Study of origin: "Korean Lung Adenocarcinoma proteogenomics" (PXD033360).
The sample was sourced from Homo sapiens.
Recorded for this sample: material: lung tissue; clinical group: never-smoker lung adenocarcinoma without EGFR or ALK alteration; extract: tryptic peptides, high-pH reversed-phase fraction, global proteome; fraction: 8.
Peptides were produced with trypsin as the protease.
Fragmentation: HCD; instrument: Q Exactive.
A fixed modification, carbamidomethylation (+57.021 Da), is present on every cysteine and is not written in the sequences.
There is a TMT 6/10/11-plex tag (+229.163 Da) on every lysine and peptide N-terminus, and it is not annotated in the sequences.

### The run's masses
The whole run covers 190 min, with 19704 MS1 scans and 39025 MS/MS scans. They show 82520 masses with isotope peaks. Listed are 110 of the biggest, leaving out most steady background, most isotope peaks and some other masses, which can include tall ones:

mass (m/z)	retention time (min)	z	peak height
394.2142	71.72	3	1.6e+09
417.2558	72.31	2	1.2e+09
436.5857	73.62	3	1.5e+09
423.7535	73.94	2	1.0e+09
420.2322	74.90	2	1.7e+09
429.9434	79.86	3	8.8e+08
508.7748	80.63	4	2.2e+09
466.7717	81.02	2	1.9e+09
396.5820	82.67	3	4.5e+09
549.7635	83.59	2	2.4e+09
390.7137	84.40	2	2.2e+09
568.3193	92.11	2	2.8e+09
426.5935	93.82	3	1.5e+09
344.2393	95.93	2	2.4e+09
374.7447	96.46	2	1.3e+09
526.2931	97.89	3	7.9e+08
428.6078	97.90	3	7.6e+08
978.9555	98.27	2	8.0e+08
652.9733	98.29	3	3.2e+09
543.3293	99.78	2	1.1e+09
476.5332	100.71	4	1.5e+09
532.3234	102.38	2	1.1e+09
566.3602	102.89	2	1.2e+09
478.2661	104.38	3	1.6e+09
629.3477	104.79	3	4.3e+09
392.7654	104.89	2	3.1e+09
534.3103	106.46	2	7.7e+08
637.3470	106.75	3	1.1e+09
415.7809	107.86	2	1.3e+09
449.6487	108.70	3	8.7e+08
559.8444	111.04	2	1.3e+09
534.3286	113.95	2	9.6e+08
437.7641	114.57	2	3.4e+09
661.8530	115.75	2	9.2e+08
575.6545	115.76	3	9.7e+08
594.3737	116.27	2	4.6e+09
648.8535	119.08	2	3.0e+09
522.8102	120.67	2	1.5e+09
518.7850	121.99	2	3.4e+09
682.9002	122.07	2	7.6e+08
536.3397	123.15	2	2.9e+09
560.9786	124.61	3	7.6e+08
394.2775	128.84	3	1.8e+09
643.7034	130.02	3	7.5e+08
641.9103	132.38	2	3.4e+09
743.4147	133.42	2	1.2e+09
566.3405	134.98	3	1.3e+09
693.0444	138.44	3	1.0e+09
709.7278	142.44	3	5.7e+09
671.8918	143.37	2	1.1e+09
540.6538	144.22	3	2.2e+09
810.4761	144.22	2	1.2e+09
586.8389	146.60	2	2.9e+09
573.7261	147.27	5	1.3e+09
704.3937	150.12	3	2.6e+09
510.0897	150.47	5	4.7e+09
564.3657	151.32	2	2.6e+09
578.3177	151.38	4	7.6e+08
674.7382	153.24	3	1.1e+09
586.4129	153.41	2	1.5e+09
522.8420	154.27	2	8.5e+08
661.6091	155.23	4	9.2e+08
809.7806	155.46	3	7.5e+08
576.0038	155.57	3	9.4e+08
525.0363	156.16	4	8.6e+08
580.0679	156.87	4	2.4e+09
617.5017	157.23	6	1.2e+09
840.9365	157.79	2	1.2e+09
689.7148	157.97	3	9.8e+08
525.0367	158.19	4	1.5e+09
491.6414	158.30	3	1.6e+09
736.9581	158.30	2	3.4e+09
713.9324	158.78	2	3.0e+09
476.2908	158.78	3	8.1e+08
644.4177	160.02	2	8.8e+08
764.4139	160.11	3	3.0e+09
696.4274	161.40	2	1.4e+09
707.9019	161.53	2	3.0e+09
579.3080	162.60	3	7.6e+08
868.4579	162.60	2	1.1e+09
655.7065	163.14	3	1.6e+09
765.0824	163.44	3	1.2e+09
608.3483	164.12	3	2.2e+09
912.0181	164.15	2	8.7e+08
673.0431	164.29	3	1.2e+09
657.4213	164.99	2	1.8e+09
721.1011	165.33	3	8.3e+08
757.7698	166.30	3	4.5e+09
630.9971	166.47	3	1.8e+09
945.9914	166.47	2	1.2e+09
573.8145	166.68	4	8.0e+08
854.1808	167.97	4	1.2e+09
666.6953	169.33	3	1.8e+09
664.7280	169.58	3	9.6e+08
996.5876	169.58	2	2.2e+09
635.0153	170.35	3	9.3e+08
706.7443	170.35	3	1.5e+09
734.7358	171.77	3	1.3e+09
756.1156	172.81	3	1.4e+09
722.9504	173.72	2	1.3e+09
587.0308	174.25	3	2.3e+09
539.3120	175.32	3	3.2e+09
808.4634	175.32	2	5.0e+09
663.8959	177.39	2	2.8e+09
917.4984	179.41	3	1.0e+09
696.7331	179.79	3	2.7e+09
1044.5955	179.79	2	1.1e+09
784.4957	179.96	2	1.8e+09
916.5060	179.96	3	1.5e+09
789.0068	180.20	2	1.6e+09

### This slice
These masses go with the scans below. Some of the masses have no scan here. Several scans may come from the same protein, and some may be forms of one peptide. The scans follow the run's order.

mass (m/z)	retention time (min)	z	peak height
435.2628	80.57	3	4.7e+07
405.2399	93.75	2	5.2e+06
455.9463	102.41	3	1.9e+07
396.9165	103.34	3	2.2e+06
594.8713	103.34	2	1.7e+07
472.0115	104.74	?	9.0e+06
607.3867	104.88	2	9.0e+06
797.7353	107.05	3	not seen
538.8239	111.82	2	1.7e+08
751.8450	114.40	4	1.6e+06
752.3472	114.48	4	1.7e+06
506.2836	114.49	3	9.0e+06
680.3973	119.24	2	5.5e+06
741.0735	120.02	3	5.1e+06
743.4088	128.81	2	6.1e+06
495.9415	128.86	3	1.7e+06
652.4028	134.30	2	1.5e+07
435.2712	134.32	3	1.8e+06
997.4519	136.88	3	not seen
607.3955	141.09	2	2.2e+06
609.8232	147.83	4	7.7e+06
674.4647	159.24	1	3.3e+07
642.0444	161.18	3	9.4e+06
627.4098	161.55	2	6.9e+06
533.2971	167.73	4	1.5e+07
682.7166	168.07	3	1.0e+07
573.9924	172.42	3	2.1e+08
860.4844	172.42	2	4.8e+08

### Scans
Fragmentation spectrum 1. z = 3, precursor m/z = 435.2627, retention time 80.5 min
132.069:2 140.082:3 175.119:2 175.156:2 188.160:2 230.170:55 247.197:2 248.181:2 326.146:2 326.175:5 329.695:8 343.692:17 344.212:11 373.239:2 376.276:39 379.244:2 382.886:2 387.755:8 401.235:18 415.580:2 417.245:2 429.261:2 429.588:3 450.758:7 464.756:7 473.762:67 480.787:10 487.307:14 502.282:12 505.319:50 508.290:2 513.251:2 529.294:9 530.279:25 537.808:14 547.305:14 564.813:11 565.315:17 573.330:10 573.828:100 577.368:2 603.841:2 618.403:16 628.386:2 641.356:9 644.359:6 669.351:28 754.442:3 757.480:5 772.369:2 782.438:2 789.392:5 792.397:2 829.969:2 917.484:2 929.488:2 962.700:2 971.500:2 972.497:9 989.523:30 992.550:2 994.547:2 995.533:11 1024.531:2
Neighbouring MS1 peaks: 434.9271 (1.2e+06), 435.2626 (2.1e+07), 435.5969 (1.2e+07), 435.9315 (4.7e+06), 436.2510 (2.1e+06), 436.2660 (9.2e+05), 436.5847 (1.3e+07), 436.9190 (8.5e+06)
Ions assigned:
376.276 y1 +K
505.319 y2 +E
618.403 y3 +I
387.755 y4^2 +R
480.787 y6^2 +GE
344.212 b1 +N
401.235 b2 +G
530.279 b3 +E
343.692 b4^2 +R
464.756 b6^2 +IE
487.307 y2-H2O
757.480 y4-NH3
379.244 y4-NH3^2
513.251 b3-NH3
669.351 b4-NH3
782.438 b5-NH3
373.239 a2
502.282 a3
429.261 prec-H2O^3
429.588 prec-NH3^3
230.170 whole tag
Candidate peptides:
  NGERIEK, 0.99
From: Beta-2-microglobulin (B2M, P61769)

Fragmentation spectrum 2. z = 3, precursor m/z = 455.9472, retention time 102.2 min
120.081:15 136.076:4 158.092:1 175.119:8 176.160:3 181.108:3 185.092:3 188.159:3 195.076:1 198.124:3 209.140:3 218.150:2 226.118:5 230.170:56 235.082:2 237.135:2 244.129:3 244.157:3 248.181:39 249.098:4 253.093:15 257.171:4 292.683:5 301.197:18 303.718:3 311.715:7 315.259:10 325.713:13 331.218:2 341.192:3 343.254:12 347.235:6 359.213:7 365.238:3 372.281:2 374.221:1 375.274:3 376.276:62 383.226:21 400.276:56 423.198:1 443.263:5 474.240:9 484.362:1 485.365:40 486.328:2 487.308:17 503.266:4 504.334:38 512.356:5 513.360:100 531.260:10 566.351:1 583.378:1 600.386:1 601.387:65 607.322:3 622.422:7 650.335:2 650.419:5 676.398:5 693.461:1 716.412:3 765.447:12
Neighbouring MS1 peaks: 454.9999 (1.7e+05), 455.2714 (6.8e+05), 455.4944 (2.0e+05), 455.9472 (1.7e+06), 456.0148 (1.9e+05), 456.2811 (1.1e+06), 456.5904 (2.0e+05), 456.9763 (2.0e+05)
Ions assigned:
376.276 y1 +K
504.334 y2 +Q
601.387 y3 +P
301.197 y3^2
716.412 y4 +D
343.254 b1 +I
400.276 b2 +G
513.360 b3 +L
650.419 b4 +H
325.713 b4^2
765.447 b5 +D
383.226 b5^2
487.308 y2-NH3
244.157 y2-NH3^2
583.378 y3-H2O
292.683 y3-NH3^2
374.221 b5-H2O^2
315.259 a1
372.281 a2
485.365 a3
622.422 a4
198.124 int. PQ-CO
226.118 int. PQ
253.093 int. HD
423.198 int. GLHD
230.170 whole tag
Candidate peptides:
  IGLHDPQK, 0.99
From: Regenerating islet-derived protein 4 (REG4, Q9BYZ8)

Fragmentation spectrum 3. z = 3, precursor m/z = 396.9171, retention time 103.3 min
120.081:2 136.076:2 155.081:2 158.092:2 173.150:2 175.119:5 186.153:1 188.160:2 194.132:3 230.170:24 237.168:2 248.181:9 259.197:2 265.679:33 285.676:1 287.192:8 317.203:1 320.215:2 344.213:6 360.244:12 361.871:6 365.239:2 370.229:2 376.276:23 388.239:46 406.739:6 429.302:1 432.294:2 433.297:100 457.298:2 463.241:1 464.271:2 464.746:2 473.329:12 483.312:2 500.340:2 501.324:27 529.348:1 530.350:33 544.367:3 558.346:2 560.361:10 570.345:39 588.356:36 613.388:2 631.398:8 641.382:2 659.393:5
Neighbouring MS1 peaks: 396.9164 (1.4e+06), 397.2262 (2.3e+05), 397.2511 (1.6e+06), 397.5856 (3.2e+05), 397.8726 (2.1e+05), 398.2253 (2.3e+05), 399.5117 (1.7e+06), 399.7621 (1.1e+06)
Ions assigned:
376.276 y1 +K
433.297 y2 +G
530.350 y3 +P
265.679 y3^2
287.192 b1 +G
388.239 b2 +T
501.324 b3 +I
588.356 b4 +S
659.393 b5 +A
370.229 b2-H2O
483.312 b3-H2O
570.345 b4-H2O
641.382 b5-H2O
259.197 a1
360.244 a2
473.329 a3
560.361 a4
631.398 a5
155.081 int. PG
230.170 whole tag
Candidate peptides:
  GTISAPGK, 0.99
From: Treacle protein (TCOF1, Q13428)

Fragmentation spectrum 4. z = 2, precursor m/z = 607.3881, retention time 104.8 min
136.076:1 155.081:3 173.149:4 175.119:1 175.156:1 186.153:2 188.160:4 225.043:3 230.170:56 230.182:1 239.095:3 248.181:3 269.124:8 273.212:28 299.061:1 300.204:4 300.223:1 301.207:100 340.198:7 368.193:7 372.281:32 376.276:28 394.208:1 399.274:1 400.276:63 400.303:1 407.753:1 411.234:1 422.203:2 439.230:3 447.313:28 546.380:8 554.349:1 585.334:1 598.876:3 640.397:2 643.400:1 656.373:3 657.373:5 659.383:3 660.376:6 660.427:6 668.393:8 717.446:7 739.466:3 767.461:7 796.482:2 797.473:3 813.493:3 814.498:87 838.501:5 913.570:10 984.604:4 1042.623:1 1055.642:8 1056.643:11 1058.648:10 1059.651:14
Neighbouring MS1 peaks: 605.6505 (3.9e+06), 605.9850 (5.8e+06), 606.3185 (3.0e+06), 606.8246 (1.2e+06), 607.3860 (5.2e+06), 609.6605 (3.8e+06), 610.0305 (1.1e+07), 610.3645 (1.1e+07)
Ions assigned:
376.276 y1 +K
447.313 y2 +A
546.380 y3 +V
660.427 y4 +N
717.446 y5 +G
814.498 y6 +P
407.753 y6^2
913.570 y7 +V
301.207 b1 +A
400.276 b2 +V
554.349 b4 +PG
668.393 b5 +N
767.461 b6 +V
838.501 b7 +A
643.400 y4-NH3
797.473 y6-NH3
273.212 a1
372.281 a2
640.397 a5
739.466 a6
598.876 prec-NH3^2
155.081 int. PG
269.124 int. PGN
368.193 int. VPGN
439.230 int. PGNVA
230.170 whole tag
Candidate peptides:
  AVPGNVAK, 0.99
From: E3 SUMO-protein ligase RanBP2 (RANBP2, P49792)

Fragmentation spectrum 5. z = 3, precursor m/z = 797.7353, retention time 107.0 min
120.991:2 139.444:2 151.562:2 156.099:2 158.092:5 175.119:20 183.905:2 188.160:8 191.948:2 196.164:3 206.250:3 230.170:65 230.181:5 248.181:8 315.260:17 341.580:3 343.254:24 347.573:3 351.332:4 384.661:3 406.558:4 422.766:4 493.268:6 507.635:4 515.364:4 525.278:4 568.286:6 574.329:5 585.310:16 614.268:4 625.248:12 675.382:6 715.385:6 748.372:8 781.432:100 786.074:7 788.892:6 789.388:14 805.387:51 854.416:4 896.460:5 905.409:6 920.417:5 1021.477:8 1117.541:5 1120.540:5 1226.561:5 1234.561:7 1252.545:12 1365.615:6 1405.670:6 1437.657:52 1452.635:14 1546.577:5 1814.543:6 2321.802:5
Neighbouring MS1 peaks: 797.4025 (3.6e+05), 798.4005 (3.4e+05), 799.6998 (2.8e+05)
Ions assigned:
175.119 y1 +R
585.310 y6
781.432 y8 +PV
896.460 y9 +D
1405.670 y14
343.254 b1 +I
715.385 b5
493.268 b8^2 +GGR
805.387 b14^2
158.092 y1-NH3
568.286 y6-NH3
315.260 a1
625.248 int. PPEADD
230.170 whole tag
Candidate peptides:
  IGGEEGGRPPEADDPVPGGQAR with an M+1 precursor, 0.90
From: Sphingomyelin phosphodiesterase 3 (SMPD3, Q9NY59)

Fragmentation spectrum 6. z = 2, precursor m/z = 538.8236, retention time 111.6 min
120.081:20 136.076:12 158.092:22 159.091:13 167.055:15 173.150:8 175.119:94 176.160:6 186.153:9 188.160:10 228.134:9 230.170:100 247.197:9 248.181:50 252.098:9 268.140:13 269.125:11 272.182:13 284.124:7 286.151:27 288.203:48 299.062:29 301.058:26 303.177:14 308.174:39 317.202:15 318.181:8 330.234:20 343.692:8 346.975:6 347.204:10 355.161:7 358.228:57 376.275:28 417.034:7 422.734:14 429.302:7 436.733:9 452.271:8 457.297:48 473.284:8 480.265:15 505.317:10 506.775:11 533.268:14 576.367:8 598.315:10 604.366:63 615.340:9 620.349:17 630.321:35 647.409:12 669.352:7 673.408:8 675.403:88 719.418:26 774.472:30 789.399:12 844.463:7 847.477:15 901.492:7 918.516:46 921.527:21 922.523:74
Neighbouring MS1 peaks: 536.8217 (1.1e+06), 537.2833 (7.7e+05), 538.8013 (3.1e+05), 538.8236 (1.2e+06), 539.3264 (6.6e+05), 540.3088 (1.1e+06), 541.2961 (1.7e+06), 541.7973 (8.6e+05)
Ions assigned:
175.119 y1 +R
303.177 y2 +Q
473.284 y4 +AV
620.349 y5 +F
719.418 y6 +V
358.228 b1 +Q
457.297 b2 +V
604.366 b3 +F
675.403 b4 +A
774.472 b5 +V
158.092 y1-NH3
286.151 y2-NH3
330.234 a1
429.302 a2
576.367 a3
647.409 a4
318.181 int. VFA
120.081 F immonium
230.170 whole tag
Candidate peptides:
  QVFAVQR, 0.99
From: Neutrophil elastase (ELANE, P08246)

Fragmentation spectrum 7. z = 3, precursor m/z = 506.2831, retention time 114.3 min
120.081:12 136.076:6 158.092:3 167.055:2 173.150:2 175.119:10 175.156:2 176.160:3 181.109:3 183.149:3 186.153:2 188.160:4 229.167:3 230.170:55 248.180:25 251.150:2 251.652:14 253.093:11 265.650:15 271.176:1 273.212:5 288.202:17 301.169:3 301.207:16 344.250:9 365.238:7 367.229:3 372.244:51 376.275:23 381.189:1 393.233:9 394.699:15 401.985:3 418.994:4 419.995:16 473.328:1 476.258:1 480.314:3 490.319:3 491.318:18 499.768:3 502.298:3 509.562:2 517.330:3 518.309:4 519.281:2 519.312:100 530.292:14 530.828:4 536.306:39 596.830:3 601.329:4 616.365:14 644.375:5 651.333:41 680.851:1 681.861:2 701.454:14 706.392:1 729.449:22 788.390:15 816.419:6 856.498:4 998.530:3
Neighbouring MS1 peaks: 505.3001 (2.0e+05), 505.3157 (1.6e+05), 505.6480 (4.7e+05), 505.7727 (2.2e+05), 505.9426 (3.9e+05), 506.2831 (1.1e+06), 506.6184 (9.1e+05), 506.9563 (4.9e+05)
Ions assigned:
376.275 y1 +K
536.306 y2 +C
651.333 y3 +D
788.390 y4 +H
394.699 y4^2
998.530 y6 +PL
499.768 y6^2
301.207 b1 +A
372.244 b2 +A
519.312 b3 +F
616.365 b4 +P
729.449 b5 +L
519.281 y2-NH3
273.212 a1
344.250 a2
491.318 a3
701.454 a5
251.150 int. LH
253.093 int. HD
120.081 F immonium
230.170 whole tag
Candidate peptides:
  AAFPLHDCK, 0.99
From: Anoctamin-6 (ANO6, Q4KMQ2)

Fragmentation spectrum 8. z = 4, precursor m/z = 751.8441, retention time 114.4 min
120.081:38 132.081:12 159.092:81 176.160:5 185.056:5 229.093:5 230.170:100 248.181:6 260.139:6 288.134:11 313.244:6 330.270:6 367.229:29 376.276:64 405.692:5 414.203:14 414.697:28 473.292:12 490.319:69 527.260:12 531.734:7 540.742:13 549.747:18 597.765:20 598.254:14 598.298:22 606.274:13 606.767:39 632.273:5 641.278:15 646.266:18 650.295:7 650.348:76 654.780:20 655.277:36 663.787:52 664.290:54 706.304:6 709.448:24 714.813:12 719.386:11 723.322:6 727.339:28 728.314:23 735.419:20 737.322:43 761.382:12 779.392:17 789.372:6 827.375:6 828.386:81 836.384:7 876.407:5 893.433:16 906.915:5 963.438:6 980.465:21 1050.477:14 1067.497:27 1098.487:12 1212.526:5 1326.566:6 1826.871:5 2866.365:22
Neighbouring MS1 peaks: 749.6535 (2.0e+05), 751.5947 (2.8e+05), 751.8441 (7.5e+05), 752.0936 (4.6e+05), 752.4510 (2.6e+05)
Ions assigned:
376.276 y1 +K
490.319 y2 +N
650.348 y3 +C
779.392 y4 +E
893.433 y5 +N
980.465 y6 +S
1067.497 y7 +S
367.229 b1 +H
527.260 b2 +C
598.298 b3 +A
727.339 b4 +E
473.292 y2-NH3
761.382 y4-H2O
876.407 y5-NH3
963.438 y6-NH3
1050.477 y7-NH3
1098.487 b8-CH4SO
1212.526 b9-CH4SO
1326.566 b10-CH4SO
120.081 F immonium
159.092 W immonium
230.170 whole tag
Candidate peptides:
  HCAEM[Oxidation]SSNNNFLTWSSNECNK, 0.90
From: Regenerating islet-derived protein 4 (REG4, Q9BYZ8)

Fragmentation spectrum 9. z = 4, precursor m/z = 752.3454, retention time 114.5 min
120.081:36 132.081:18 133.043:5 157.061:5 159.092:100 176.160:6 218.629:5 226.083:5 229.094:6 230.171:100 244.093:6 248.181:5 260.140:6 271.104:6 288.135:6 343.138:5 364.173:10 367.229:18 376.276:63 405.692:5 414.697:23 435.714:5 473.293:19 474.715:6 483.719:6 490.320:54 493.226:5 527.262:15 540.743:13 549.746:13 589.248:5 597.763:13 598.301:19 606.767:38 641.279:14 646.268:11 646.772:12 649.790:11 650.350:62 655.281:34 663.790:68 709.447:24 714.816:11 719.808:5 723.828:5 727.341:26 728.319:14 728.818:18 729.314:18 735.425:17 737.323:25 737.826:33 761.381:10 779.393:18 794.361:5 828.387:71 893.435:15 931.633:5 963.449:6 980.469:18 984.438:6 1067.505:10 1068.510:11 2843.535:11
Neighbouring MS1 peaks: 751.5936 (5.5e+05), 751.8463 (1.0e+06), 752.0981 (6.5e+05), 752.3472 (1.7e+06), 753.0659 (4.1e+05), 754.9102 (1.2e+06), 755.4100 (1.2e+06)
Ions assigned:
376.276 y1 +K
490.320 y2 +N
650.350 y3 +C
779.393 y4 +E
893.435 y5 +N
980.469 y6 +S
1067.505 y7 +S
367.229 b1 +H
527.262 b2 +C
598.301 b3 +A
727.341 b4 +E
364.173 b4^2
473.293 y2-NH3
761.381 y4-H2O
963.449 y6-NH3
984.438 b7-CH4SO
343.138 int. NNN
120.081 F immonium
133.043 C(cam) immonium
159.092 W immonium
230.171 whole tag
1068.510 y7 isotope
Candidate peptides:
  HCAEM[Oxidation]SSNNNFLTWSSNECNK with an M+2 precursor, 0.75
  HCAEMSSNNNFLTW[Oxidation]SSNECNK with an M+2 precursor, 0.10
The doubt is over which residue is modified.
From: Regenerating islet-derived protein 4 (REG4, Q9BYZ8)

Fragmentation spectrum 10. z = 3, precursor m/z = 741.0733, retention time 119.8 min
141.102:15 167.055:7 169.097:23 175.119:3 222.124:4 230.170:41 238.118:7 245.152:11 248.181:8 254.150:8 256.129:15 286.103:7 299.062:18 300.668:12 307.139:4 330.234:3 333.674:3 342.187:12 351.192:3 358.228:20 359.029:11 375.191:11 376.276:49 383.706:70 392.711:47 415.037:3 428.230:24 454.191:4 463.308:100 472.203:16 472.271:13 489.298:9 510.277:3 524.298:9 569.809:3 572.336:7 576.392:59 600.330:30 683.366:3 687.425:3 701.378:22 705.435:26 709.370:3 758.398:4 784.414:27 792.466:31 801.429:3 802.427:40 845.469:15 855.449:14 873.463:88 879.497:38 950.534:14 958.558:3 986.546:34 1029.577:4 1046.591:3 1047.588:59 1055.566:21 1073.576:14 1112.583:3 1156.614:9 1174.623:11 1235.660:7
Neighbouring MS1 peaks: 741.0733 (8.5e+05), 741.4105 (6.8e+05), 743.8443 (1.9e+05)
Ions assigned:
376.276 y1 +K
463.308 y2 +S
576.392 y3 +I
705.435 y4 +E
792.466 y5 +S
879.497 y6 +S
950.534 y7 +A
1047.588 y8 +P
524.298 y8^2
1235.660 y10 +ST
358.228 b1 +Q
472.271 b2 +N
600.330 b3 +Q
701.378 b4 +T
802.427 b5 +T
873.463 b6 +A
986.546 b7 +I
1073.576 b8 +S
1174.623 b9 +T
687.425 y4-H2O
1029.577 y8-H2O
683.366 b4-H2O
784.414 b5-H2O
855.449 b6-H2O
1055.566 b8-H2O
1156.614 b9-H2O
330.234 a1
572.336 a3
845.469 a6
141.102 int. PA-CO
169.097 int. PA
238.118 int. PAS-H2O
256.129 int. PAS
472.203 int. PASSE
230.170 whole tag
Candidate peptides:
  QNQTTAISTPASSEISK, 0.99
From: E3 SUMO-protein ligase RanBP2 (RANBP2, P49792)

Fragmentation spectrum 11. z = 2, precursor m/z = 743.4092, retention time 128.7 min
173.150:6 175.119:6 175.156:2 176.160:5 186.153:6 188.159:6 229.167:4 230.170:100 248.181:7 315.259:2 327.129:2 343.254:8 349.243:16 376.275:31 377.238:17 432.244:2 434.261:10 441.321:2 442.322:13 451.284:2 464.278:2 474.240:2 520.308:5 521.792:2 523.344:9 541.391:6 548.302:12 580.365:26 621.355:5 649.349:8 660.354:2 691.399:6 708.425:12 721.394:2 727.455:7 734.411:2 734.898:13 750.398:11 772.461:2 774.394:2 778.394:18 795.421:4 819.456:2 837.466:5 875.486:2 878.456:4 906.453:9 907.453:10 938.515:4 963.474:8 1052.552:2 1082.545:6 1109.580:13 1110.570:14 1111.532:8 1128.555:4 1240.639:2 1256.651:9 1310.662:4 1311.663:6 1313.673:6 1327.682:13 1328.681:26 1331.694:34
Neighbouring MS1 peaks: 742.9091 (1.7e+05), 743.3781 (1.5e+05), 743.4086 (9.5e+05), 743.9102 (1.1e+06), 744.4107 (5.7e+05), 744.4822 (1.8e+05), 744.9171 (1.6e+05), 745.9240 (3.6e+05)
Ions assigned:
376.275 y1 +K
523.344 y2 +F
580.365 y3 +G
708.425 y4 +Q
837.466 y5 +E
938.515 y6 +T
1052.552 y7 +N
1109.580 y8 +G
377.238 b1 +F
434.261 b2 +G
548.302 b3 +N
649.349 b4 +T
778.394 b5 +E
906.453 b6 +Q
963.474 b7 +G
691.399 y4-NH3
819.456 y5-H2O
349.243 a1
520.308 a3
621.355 a4
750.398 a5
878.456 a6
734.411 prec-H2O^2
734.898 prec-NH3^2
230.170 whole tag
907.453 b6 isotope
Candidate peptides:
  FGNTEQGFK, 0.99
From: E3 SUMO-protein ligase RanBP2 (RANBP2, P49792)

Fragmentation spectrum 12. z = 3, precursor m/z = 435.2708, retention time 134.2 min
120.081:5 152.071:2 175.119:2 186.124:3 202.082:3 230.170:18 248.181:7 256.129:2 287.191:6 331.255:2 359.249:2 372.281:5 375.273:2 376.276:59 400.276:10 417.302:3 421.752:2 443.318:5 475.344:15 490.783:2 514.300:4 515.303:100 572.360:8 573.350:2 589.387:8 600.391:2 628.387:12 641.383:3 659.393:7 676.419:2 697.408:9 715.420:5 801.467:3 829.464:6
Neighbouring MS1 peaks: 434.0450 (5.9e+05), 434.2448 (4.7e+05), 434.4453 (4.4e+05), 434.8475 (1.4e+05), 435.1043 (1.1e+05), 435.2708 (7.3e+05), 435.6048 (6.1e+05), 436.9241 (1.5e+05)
Ions assigned:
376.276 y1 +K
475.344 y2 +V
589.387 y3 +N
676.419 y4 +S
287.191 b1 +G
400.276 b2 +L
515.303 b3 +D
628.387 b4 +I
715.420 b5 +S
829.464 b6 +N
359.249 y1-NH3
572.360 y3-NH3
659.393 y4-NH3
697.408 b5-H2O
372.281 a2
600.391 a4
801.467 a6
202.082 int. SN
230.170 whole tag
Candidate peptides:
  GLDISNVK, 0.99
From: ATP-dependent RNA helicase DDX3X (DDX3X, O00571)

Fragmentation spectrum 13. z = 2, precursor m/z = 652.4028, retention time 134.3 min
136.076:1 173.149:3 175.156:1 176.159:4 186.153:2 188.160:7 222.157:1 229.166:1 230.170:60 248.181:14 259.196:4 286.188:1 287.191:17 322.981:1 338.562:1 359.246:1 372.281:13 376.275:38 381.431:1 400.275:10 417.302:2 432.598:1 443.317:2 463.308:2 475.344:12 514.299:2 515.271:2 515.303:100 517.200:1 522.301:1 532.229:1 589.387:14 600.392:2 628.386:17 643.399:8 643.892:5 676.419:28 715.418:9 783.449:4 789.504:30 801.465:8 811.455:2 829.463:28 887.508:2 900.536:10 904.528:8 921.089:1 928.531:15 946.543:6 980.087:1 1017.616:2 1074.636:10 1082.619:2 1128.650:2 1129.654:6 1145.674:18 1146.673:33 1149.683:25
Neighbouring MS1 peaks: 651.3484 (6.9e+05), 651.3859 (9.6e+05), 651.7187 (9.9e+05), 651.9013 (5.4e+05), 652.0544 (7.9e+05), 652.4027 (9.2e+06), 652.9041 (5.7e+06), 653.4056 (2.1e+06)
Same neutral mass as scan 12, in a different charge state and at about the same time. The peaks in common include that scan's b3, b4, b5, b6, y1, y2, y3 and y4.
Ions assigned:
376.275 y1 +K
475.344 y2 +V
589.387 y3 +N
676.419 y4 +S
789.504 y5 +I
904.528 y6 +D
1017.616 y7 +L
287.191 b1 +G
400.275 b2 +L
515.303 b3 +D
628.386 b4 +I
715.418 b5 +S
829.463 b6 +N
928.531 b7 +V
359.246 y1-NH3
887.508 y6-NH3
811.455 b6-H2O
259.196 a1
372.281 a2
600.392 a4
801.465 a6
900.536 a7
643.399 prec-H2O^2
643.892 prec-NH3^2
230.170 whole tag
Candidate peptides:
  GLDISNVK, 0.99
From: ATP-dependent RNA helicase DDX3X (DDX3X, O00571)

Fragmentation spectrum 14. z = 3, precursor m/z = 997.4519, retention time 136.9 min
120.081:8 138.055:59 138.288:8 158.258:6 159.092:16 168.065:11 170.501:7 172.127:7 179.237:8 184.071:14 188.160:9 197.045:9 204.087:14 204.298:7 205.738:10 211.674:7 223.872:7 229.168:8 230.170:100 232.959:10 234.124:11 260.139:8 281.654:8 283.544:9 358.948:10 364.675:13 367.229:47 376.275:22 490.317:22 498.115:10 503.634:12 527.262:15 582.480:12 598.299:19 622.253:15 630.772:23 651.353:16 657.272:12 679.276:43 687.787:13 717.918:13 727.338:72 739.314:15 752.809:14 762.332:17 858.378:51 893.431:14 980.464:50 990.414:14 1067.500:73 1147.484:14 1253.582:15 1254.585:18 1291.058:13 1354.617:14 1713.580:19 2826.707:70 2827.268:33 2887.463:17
Ions assigned:
376.275 y1 +K
490.317 y2 +N
893.431 y5 +NEC
980.464 y6 +S
1067.500 y7 +S
1253.582 y8 +W
1354.617 y9 +T
367.229 b1 +H
527.262 b2 +C
598.299 b3 +A
727.338 b4 +E
858.378 b5 +M
630.772 b9^2
687.787 b10^2 +N
622.253 b9-NH3^2
679.276 b10-NH3^2
752.809 b11-NH3^2
120.081 F immonium
159.092 W immonium
230.170 whole tag
1254.585 y8 isotope
Candidate peptides:
  HCAEMSSNNNFLTWSSNECNK with an M+2 precursor, 0.98
From: Regenerating islet-derived protein 4 (REG4, Q9BYZ8)

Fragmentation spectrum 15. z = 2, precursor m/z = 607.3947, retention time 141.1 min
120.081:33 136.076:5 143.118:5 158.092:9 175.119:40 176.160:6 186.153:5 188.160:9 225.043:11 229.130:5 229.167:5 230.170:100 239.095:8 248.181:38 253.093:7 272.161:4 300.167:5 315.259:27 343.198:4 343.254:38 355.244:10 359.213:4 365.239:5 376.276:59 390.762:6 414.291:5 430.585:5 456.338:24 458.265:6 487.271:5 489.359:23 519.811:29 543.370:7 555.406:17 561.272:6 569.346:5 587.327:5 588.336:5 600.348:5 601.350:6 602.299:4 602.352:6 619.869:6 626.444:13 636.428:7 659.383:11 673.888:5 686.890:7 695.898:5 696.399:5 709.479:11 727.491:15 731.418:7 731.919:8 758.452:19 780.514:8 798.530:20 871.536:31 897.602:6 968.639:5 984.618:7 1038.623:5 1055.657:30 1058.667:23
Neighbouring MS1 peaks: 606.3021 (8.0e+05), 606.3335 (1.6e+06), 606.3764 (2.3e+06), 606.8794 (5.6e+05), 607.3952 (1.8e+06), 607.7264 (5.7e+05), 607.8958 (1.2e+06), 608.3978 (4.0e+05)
Ions assigned:
175.119 y1 +R
659.383 y7
758.452 y8 +V
871.536 y9 +L
343.254 b1 +I
456.338 b2 +L
555.406 b3 +V
626.444 b4 +A
727.491 b5 +T
798.530 b6 +A
897.602 b7 +V
968.639 b8 +A
158.092 y1-NH3
229.130 y2-NH3
300.167 y3-NH3
709.479 b5-H2O
780.514 b6-H2O
315.259 a1
272.161 int. VAT
343.198 int. VATA
230.170 whole tag
Candidate peptides:
  ILVATAVAAR, 0.99
From: ATP-dependent RNA helicase DDX3X (DDX3X, O00571) (or a close relative)

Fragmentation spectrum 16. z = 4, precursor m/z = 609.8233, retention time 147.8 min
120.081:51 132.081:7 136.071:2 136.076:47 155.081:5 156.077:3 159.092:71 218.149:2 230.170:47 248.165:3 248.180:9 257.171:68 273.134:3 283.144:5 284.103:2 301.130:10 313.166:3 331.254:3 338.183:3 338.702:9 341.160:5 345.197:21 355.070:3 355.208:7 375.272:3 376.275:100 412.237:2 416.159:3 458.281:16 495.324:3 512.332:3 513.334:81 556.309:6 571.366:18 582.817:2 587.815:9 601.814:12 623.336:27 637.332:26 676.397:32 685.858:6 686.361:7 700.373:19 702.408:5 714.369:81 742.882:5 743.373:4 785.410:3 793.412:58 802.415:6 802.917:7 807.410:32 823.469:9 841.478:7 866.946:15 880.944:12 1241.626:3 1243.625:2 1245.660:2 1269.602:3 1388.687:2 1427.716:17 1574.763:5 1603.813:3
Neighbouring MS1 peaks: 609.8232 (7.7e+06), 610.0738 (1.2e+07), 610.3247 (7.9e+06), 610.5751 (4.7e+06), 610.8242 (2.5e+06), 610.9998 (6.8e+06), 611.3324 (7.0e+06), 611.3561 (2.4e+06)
Ions assigned:
376.275 y1 +K
513.334 y2 +H
257.171 y2^2
676.397 y3 +Y
338.702 y3^2
823.469 y4 +F
412.237 y4^2
345.197 b1 +D
458.281 b2 +I
571.366 b3 +I
702.408 b4 +M
601.814 b8^2
637.332 b9^2 +A
685.858 b10^2 +P
714.369 b11^2 +G
807.410 b12^2 +W
880.944 b13^2 +F
495.324 y2-H2O
841.478 b5-NH3
155.081 int. PG
273.134 int. YH-CO
301.130 int. YH
341.160 int. PGW
416.159 int. PSCA
120.081 F immonium
136.076 Y immonium
159.092 W immonium
230.170 whole tag
686.361 b10^2 isotope
Candidate peptides:
  DIIMRPSCAPGWFYHK, 0.99
From: Regenerating islet-derived protein 4 (REG4, Q9BYZ8)

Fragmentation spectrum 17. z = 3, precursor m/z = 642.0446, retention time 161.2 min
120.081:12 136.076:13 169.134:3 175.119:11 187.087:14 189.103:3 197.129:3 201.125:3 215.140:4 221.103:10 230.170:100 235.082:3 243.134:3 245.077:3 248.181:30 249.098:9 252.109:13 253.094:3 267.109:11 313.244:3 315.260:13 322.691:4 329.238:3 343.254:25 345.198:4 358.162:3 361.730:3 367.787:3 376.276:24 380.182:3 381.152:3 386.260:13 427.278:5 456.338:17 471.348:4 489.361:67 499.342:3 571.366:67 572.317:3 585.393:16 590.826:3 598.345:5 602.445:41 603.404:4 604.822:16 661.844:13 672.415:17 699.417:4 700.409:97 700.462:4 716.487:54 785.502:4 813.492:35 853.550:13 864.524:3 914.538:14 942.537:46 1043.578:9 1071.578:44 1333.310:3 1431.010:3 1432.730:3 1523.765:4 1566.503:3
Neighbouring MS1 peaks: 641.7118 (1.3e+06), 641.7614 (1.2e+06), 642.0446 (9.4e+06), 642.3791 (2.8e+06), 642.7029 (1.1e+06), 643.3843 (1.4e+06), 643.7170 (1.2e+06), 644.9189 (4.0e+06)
Ions assigned:
489.361 y2 +KI
602.445 y3 +I
716.487 y4 +N
853.550 y5 +H
427.278 y5^2
343.254 b1 +I
456.338 b2 +L
571.366 b3 +D
700.409 b4 +E
813.492 b5 +I
942.537 b6 +E
1071.578 b7 +E
604.822 b8^2 +H
661.844 b9^2 +N
471.348 y2-H2O
315.260 a1
672.415 a4
785.502 a5
914.538 a6
1043.578 a7
215.140 int. EI-CO
243.134 int. EI
245.077 int. DE
249.098 int. EH-H2O
252.109 int. HN
267.109 int. EH
358.162 int. LDE
381.152 int. EHN
585.393 int. NIK
230.170 whole tag
Candidate peptides:
  ILDEIEEHNIKI, 0.99
From: Septin-2 (SEPTIN2, Q15019)

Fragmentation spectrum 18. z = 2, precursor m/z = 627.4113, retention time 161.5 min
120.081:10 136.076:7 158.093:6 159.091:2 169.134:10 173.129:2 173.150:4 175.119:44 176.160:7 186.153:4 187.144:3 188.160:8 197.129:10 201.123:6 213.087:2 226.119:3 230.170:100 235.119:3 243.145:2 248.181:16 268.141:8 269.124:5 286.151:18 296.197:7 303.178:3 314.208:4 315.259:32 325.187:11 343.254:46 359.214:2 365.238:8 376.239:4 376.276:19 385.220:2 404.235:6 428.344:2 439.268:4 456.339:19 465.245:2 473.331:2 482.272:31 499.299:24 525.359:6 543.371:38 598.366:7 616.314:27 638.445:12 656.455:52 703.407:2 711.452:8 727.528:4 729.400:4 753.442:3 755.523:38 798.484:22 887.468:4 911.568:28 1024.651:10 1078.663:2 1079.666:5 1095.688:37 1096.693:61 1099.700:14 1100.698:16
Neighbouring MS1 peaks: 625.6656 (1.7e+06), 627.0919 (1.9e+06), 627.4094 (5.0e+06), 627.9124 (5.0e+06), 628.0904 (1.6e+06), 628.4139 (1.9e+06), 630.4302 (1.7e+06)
Ions assigned:
175.119 y1 +R
303.178 y2 +Q
499.299 y4 +PV
598.366 y5 +V
711.452 y6 +L
798.484 y7 +S
911.568 y8 +L
343.254 b1 +L
456.339 b2 +L
543.371 b3 +S
656.455 b4 +L
755.523 b5 +V
158.093 y1-NH3
286.151 y2-NH3
385.220 y3-NH3
482.272 y4-NH3
525.359 b3-H2O
638.445 b4-H2O
315.259 a1
428.344 a2
727.528 a5
169.134 int. VP-CO
173.129 int. LS-CO
197.129 int. VP
201.123 int. LS
296.197 int. VPV
314.208 int. LSL
325.187 int. PVQ
230.170 whole tag
Candidate peptides:
  LLSLVPVQR, 0.99
From: Band 3 anion transport protein (SLC4A1, P02730)

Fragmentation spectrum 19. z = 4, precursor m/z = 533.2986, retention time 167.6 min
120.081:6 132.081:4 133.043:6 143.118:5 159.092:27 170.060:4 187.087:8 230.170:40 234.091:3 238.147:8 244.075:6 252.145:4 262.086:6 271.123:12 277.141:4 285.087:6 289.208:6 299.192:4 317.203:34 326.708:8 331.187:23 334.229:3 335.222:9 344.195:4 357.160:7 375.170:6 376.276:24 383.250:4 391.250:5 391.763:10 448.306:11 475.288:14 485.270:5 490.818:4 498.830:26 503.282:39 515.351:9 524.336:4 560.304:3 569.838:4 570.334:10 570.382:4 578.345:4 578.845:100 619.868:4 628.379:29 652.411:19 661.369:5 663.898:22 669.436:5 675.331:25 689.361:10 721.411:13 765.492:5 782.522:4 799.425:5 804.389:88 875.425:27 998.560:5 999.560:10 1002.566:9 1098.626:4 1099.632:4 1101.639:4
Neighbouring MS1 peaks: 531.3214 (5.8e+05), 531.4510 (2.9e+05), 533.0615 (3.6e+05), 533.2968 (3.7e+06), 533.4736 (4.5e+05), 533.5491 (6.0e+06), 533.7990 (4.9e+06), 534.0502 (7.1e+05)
Ions assigned:
376.276 y1 +K
669.436 y3 +HR
335.222 y3^2
782.522 y4 +I
391.763 y4^2
448.306 y5^2 +L
498.830 y6^2 +T
578.845 y7^2 +C
628.379 y8^2 +V
663.898 y9^2 +A
721.411 y10^2 +D
317.203 b1 +S
503.282 b2 +W
689.361 b3 +W
804.389 b4 +D
875.425 b5 +A
515.351 y2-NH3
652.411 y3-NH3
326.708 y3-NH3^2
765.492 y4-NH3
383.250 y4-NH3^2
569.838 y7-H2O^2
570.334 y7-NH3^2
619.868 y8-NH3^2
485.270 b2-H2O
289.208 a1
475.288 a2
661.369 a3
234.091 int. CT-CO
244.075 int. CT-H2O
262.086 int. CT
357.160 int. CTL-H2O
375.170 int. CTL
133.043 C(cam) immonium
159.092 W immonium
230.170 whole tag
Candidate peptides:
  SWWDAVCTLIHRK, 0.99
From: E3 SUMO-protein ligase RanBP2 (RANBP2, P49792) (or a close relative)

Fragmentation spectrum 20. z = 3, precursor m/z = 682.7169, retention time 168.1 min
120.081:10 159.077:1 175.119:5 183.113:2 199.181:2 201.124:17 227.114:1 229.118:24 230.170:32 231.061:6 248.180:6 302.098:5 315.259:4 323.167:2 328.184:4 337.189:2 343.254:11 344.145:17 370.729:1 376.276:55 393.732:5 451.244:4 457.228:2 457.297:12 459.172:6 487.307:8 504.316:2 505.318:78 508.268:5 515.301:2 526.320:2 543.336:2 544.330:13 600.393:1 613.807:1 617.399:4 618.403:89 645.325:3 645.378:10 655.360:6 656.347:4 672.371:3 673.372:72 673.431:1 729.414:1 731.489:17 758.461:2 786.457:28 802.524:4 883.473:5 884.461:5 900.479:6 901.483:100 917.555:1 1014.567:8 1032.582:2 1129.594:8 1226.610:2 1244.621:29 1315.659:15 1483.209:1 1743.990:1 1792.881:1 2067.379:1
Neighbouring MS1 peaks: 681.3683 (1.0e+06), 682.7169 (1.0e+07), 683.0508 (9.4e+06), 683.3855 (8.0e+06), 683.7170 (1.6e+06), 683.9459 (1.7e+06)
Ions assigned:
376.276 y1 +K
505.318 y2 +E
618.403 y3 +L
731.489 y4 +I
802.524 y5 +A
917.555 y6 +D
1032.582 y7 +D
343.254 b1 +L
457.297 b2 +N
544.330 b3 +S
673.372 b4 +E
786.457 b5 +L
901.483 b6 +D
1014.567 b7 +L
1129.594 b8 +D
1244.621 b9 +D
1315.659 b10 +A
487.307 y2-H2O
600.393 y3-H2O
526.320 b3-H2O
655.360 b4-H2O
656.347 b4-NH3
883.473 b6-H2O
884.461 b6-NH3
1226.610 b9-H2O
315.259 a1
645.378 a4
758.461 a5
201.124 int. LD-CO
229.118 int. LD
231.061 int. DD
302.098 int. DDA
344.145 int. DLD
457.228 int. LDLD
459.172 int. DLDD
230.170 whole tag
Candidate peptides:
  LNSELDLDDAILEK, 0.99
From: Required for meiotic nuclear division protein 1 homolog (RMND1, Q9NWS8)

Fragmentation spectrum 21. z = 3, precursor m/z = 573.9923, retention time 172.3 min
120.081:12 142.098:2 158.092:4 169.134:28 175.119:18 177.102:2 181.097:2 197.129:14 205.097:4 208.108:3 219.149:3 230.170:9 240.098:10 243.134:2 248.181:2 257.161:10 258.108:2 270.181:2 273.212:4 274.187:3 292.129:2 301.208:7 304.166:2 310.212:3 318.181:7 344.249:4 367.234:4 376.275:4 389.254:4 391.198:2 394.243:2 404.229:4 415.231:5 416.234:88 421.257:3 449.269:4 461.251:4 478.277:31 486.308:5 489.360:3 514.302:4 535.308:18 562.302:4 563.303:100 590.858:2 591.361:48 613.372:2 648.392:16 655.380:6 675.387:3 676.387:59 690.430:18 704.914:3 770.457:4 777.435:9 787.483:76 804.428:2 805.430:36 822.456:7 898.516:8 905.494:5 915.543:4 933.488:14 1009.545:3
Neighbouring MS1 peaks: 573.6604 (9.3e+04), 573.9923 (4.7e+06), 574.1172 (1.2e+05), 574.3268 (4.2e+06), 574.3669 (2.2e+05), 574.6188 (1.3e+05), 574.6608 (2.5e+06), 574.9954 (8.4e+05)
Ions assigned:
175.119 y1 +R
274.187 y2 +V
421.257 y3 +F
478.277 y4 +G
591.361 y5 +L
690.430 y6 +V
787.483 y7 +P
394.243 y7^2
915.543 y8 +Q
301.208 b1 +A
416.234 b2 +D
563.303 b3 +F
676.387 b4 +L
805.430 b5 +E
933.488 b6 +Q
158.092 y1-NH3
257.161 y2-NH3
404.229 y3-NH3
461.251 y4-NH3
770.457 y7-NH3
898.516 y8-NH3
273.212 a1
535.308 a3
648.392 a4
777.435 a5
905.494 a6
169.134 int. PV-CO
177.102 int. GF-CO
197.129 int. PV
205.097 int. GF
240.098 int. EQ-H2O
243.134 int. LE
258.108 int. EQ
270.181 int. VLG
304.166 int. GFV
310.212 int. PVL
318.181 int. LGF
367.234 int. PVLG
514.302 int. PVLGF
613.372 int. PVLGFV
120.081 F immonium
230.170 whole tag
Candidate peptides:
  ADFLEQPVLGFVR, 0.99
From: Band 3 anion transport protein (SLC4A1, P02730)

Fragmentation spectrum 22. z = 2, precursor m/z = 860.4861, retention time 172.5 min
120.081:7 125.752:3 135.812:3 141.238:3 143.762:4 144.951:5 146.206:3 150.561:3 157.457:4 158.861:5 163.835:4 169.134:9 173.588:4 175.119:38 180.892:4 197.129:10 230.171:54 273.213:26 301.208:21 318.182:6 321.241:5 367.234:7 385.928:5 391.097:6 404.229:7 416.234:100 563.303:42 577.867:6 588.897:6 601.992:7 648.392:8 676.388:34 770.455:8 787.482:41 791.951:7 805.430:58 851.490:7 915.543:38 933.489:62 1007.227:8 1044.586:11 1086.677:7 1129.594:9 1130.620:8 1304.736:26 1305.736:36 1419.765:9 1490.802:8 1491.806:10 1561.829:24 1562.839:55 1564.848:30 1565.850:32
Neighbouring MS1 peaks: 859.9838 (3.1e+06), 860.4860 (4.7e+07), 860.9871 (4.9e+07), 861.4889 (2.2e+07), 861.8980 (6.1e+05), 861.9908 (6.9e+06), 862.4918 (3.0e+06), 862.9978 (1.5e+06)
The same neutral mass as scan 21, in a different charge state and at about the same time. Recurring here: scan 21's b2, b3, b4, b5, b6, y1, y7 and y8.
Ions assigned:
175.119 y1 +R
787.482 y7
915.543 y8 +Q
1044.586 y9 +E
1304.736 y11 +FL
1419.765 y12 +D
301.208 b1 +A
416.234 b2 +D
563.303 b3 +F
676.388 b4 +L
805.430 b5 +E
933.489 b6 +Q
404.229 y3-NH3
770.455 y7-NH3
273.213 a1
648.392 a4
169.134 int. PV-CO
197.129 int. PV
318.182 int. LGF
367.234 int. PVLG
120.081 F immonium
230.171 whole tag
1305.736 y11 isotope
Candidate peptides:
  ADFLEQPVLGFVR, 0.99
From: Band 3 anion transport protein (SLC4A1, P02730)

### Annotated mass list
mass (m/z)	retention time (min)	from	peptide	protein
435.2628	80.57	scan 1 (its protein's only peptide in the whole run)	NGERIEK	B2M (rests on one peptide)
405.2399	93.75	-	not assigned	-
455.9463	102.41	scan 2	IGLHDPQK	REG4
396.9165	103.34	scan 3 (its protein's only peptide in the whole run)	GTISAPGK	TCOF1 (rests on one peptide)
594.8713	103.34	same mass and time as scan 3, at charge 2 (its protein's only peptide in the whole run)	GTISAPGK	TCOF1 (rests on one peptide)
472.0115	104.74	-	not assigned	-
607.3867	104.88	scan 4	AVPGNVAK	RANBP2
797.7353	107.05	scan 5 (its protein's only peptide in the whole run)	IGGEEGGRPPEADDPVPGGQAR with an M+1 precursor	SMPD3 (rests on one peptide)
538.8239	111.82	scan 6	QVFAVQR	ELANE
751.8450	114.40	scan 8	HCAEM[Oxidation]SSNNNFLTWSSNECNK	REG4
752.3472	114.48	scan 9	HCAEM[Oxidation]SSNNNFLTWSSNECNK with an M+2 precursor (site uncertain)	REG4
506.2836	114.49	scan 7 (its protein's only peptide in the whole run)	AAFPLHDCK	ANO6 (rests on one peptide)
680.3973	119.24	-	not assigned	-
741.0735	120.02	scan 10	QNQTTAISTPASSEISK	RANBP2
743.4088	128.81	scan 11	FGNTEQGFK	RANBP2
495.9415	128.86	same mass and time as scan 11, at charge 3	FGNTEQGFK	RANBP2
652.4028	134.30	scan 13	GLDISNVK	DDX3X
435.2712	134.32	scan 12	GLDISNVK	DDX3X
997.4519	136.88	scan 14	HCAEMSSNNNFLTWSSNECNK with an M+2 precursor	REG4
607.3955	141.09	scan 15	ILVATAVAAR	DDX3X (or a close relative)
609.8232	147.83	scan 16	DIIMRPSCAPGWFYHK	REG4
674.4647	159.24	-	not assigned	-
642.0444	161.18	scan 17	ILDEIEEHNIKI	SEPTIN2
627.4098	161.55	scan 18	LLSLVPVQR	SLC4A1
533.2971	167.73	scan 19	SWWDAVCTLIHRK	RANBP2 (or a close relative)
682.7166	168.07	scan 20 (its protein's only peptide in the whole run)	LNSELDLDDAILEK	RMND1 (rests on one peptide)
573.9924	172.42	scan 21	ADFLEQPVLGFVR	SLC4A1
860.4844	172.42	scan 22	ADFLEQPVLGFVR	SLC4A1

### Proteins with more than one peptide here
- Scans 2, 8, 9, 14 and 16: 3 peptides of Regenerating islet-derived protein 4 (REG4, Q9BYZ8). These scans cover residues 23-38, 94-101 and 128-148 of its 158 residues.
- Scans 4, 10, 11 and 19: 4 peptides of E3 SUMO-protein ligase RanBP2 (RANBP2, P49792). These scans cover residues 530-550, 1753-1769 and 1852-1860 of its 3224 residues. 1 of the peptides could also come from a close relative.
- Scans 12, 13 and 15: 2 peptides of ATP-dependent RNA helicase DDX3X (DDX3X, O00571). These scans cover residues 494-511 of its 662 residues. 1 of the peptides could also come from a close relative.
- Scans 18, 21 and 22: 2 peptides of Band 3 anion transport protein (SLC4A1, P02730). These scans cover residues 234-246 and 332-340 of its 911 residues.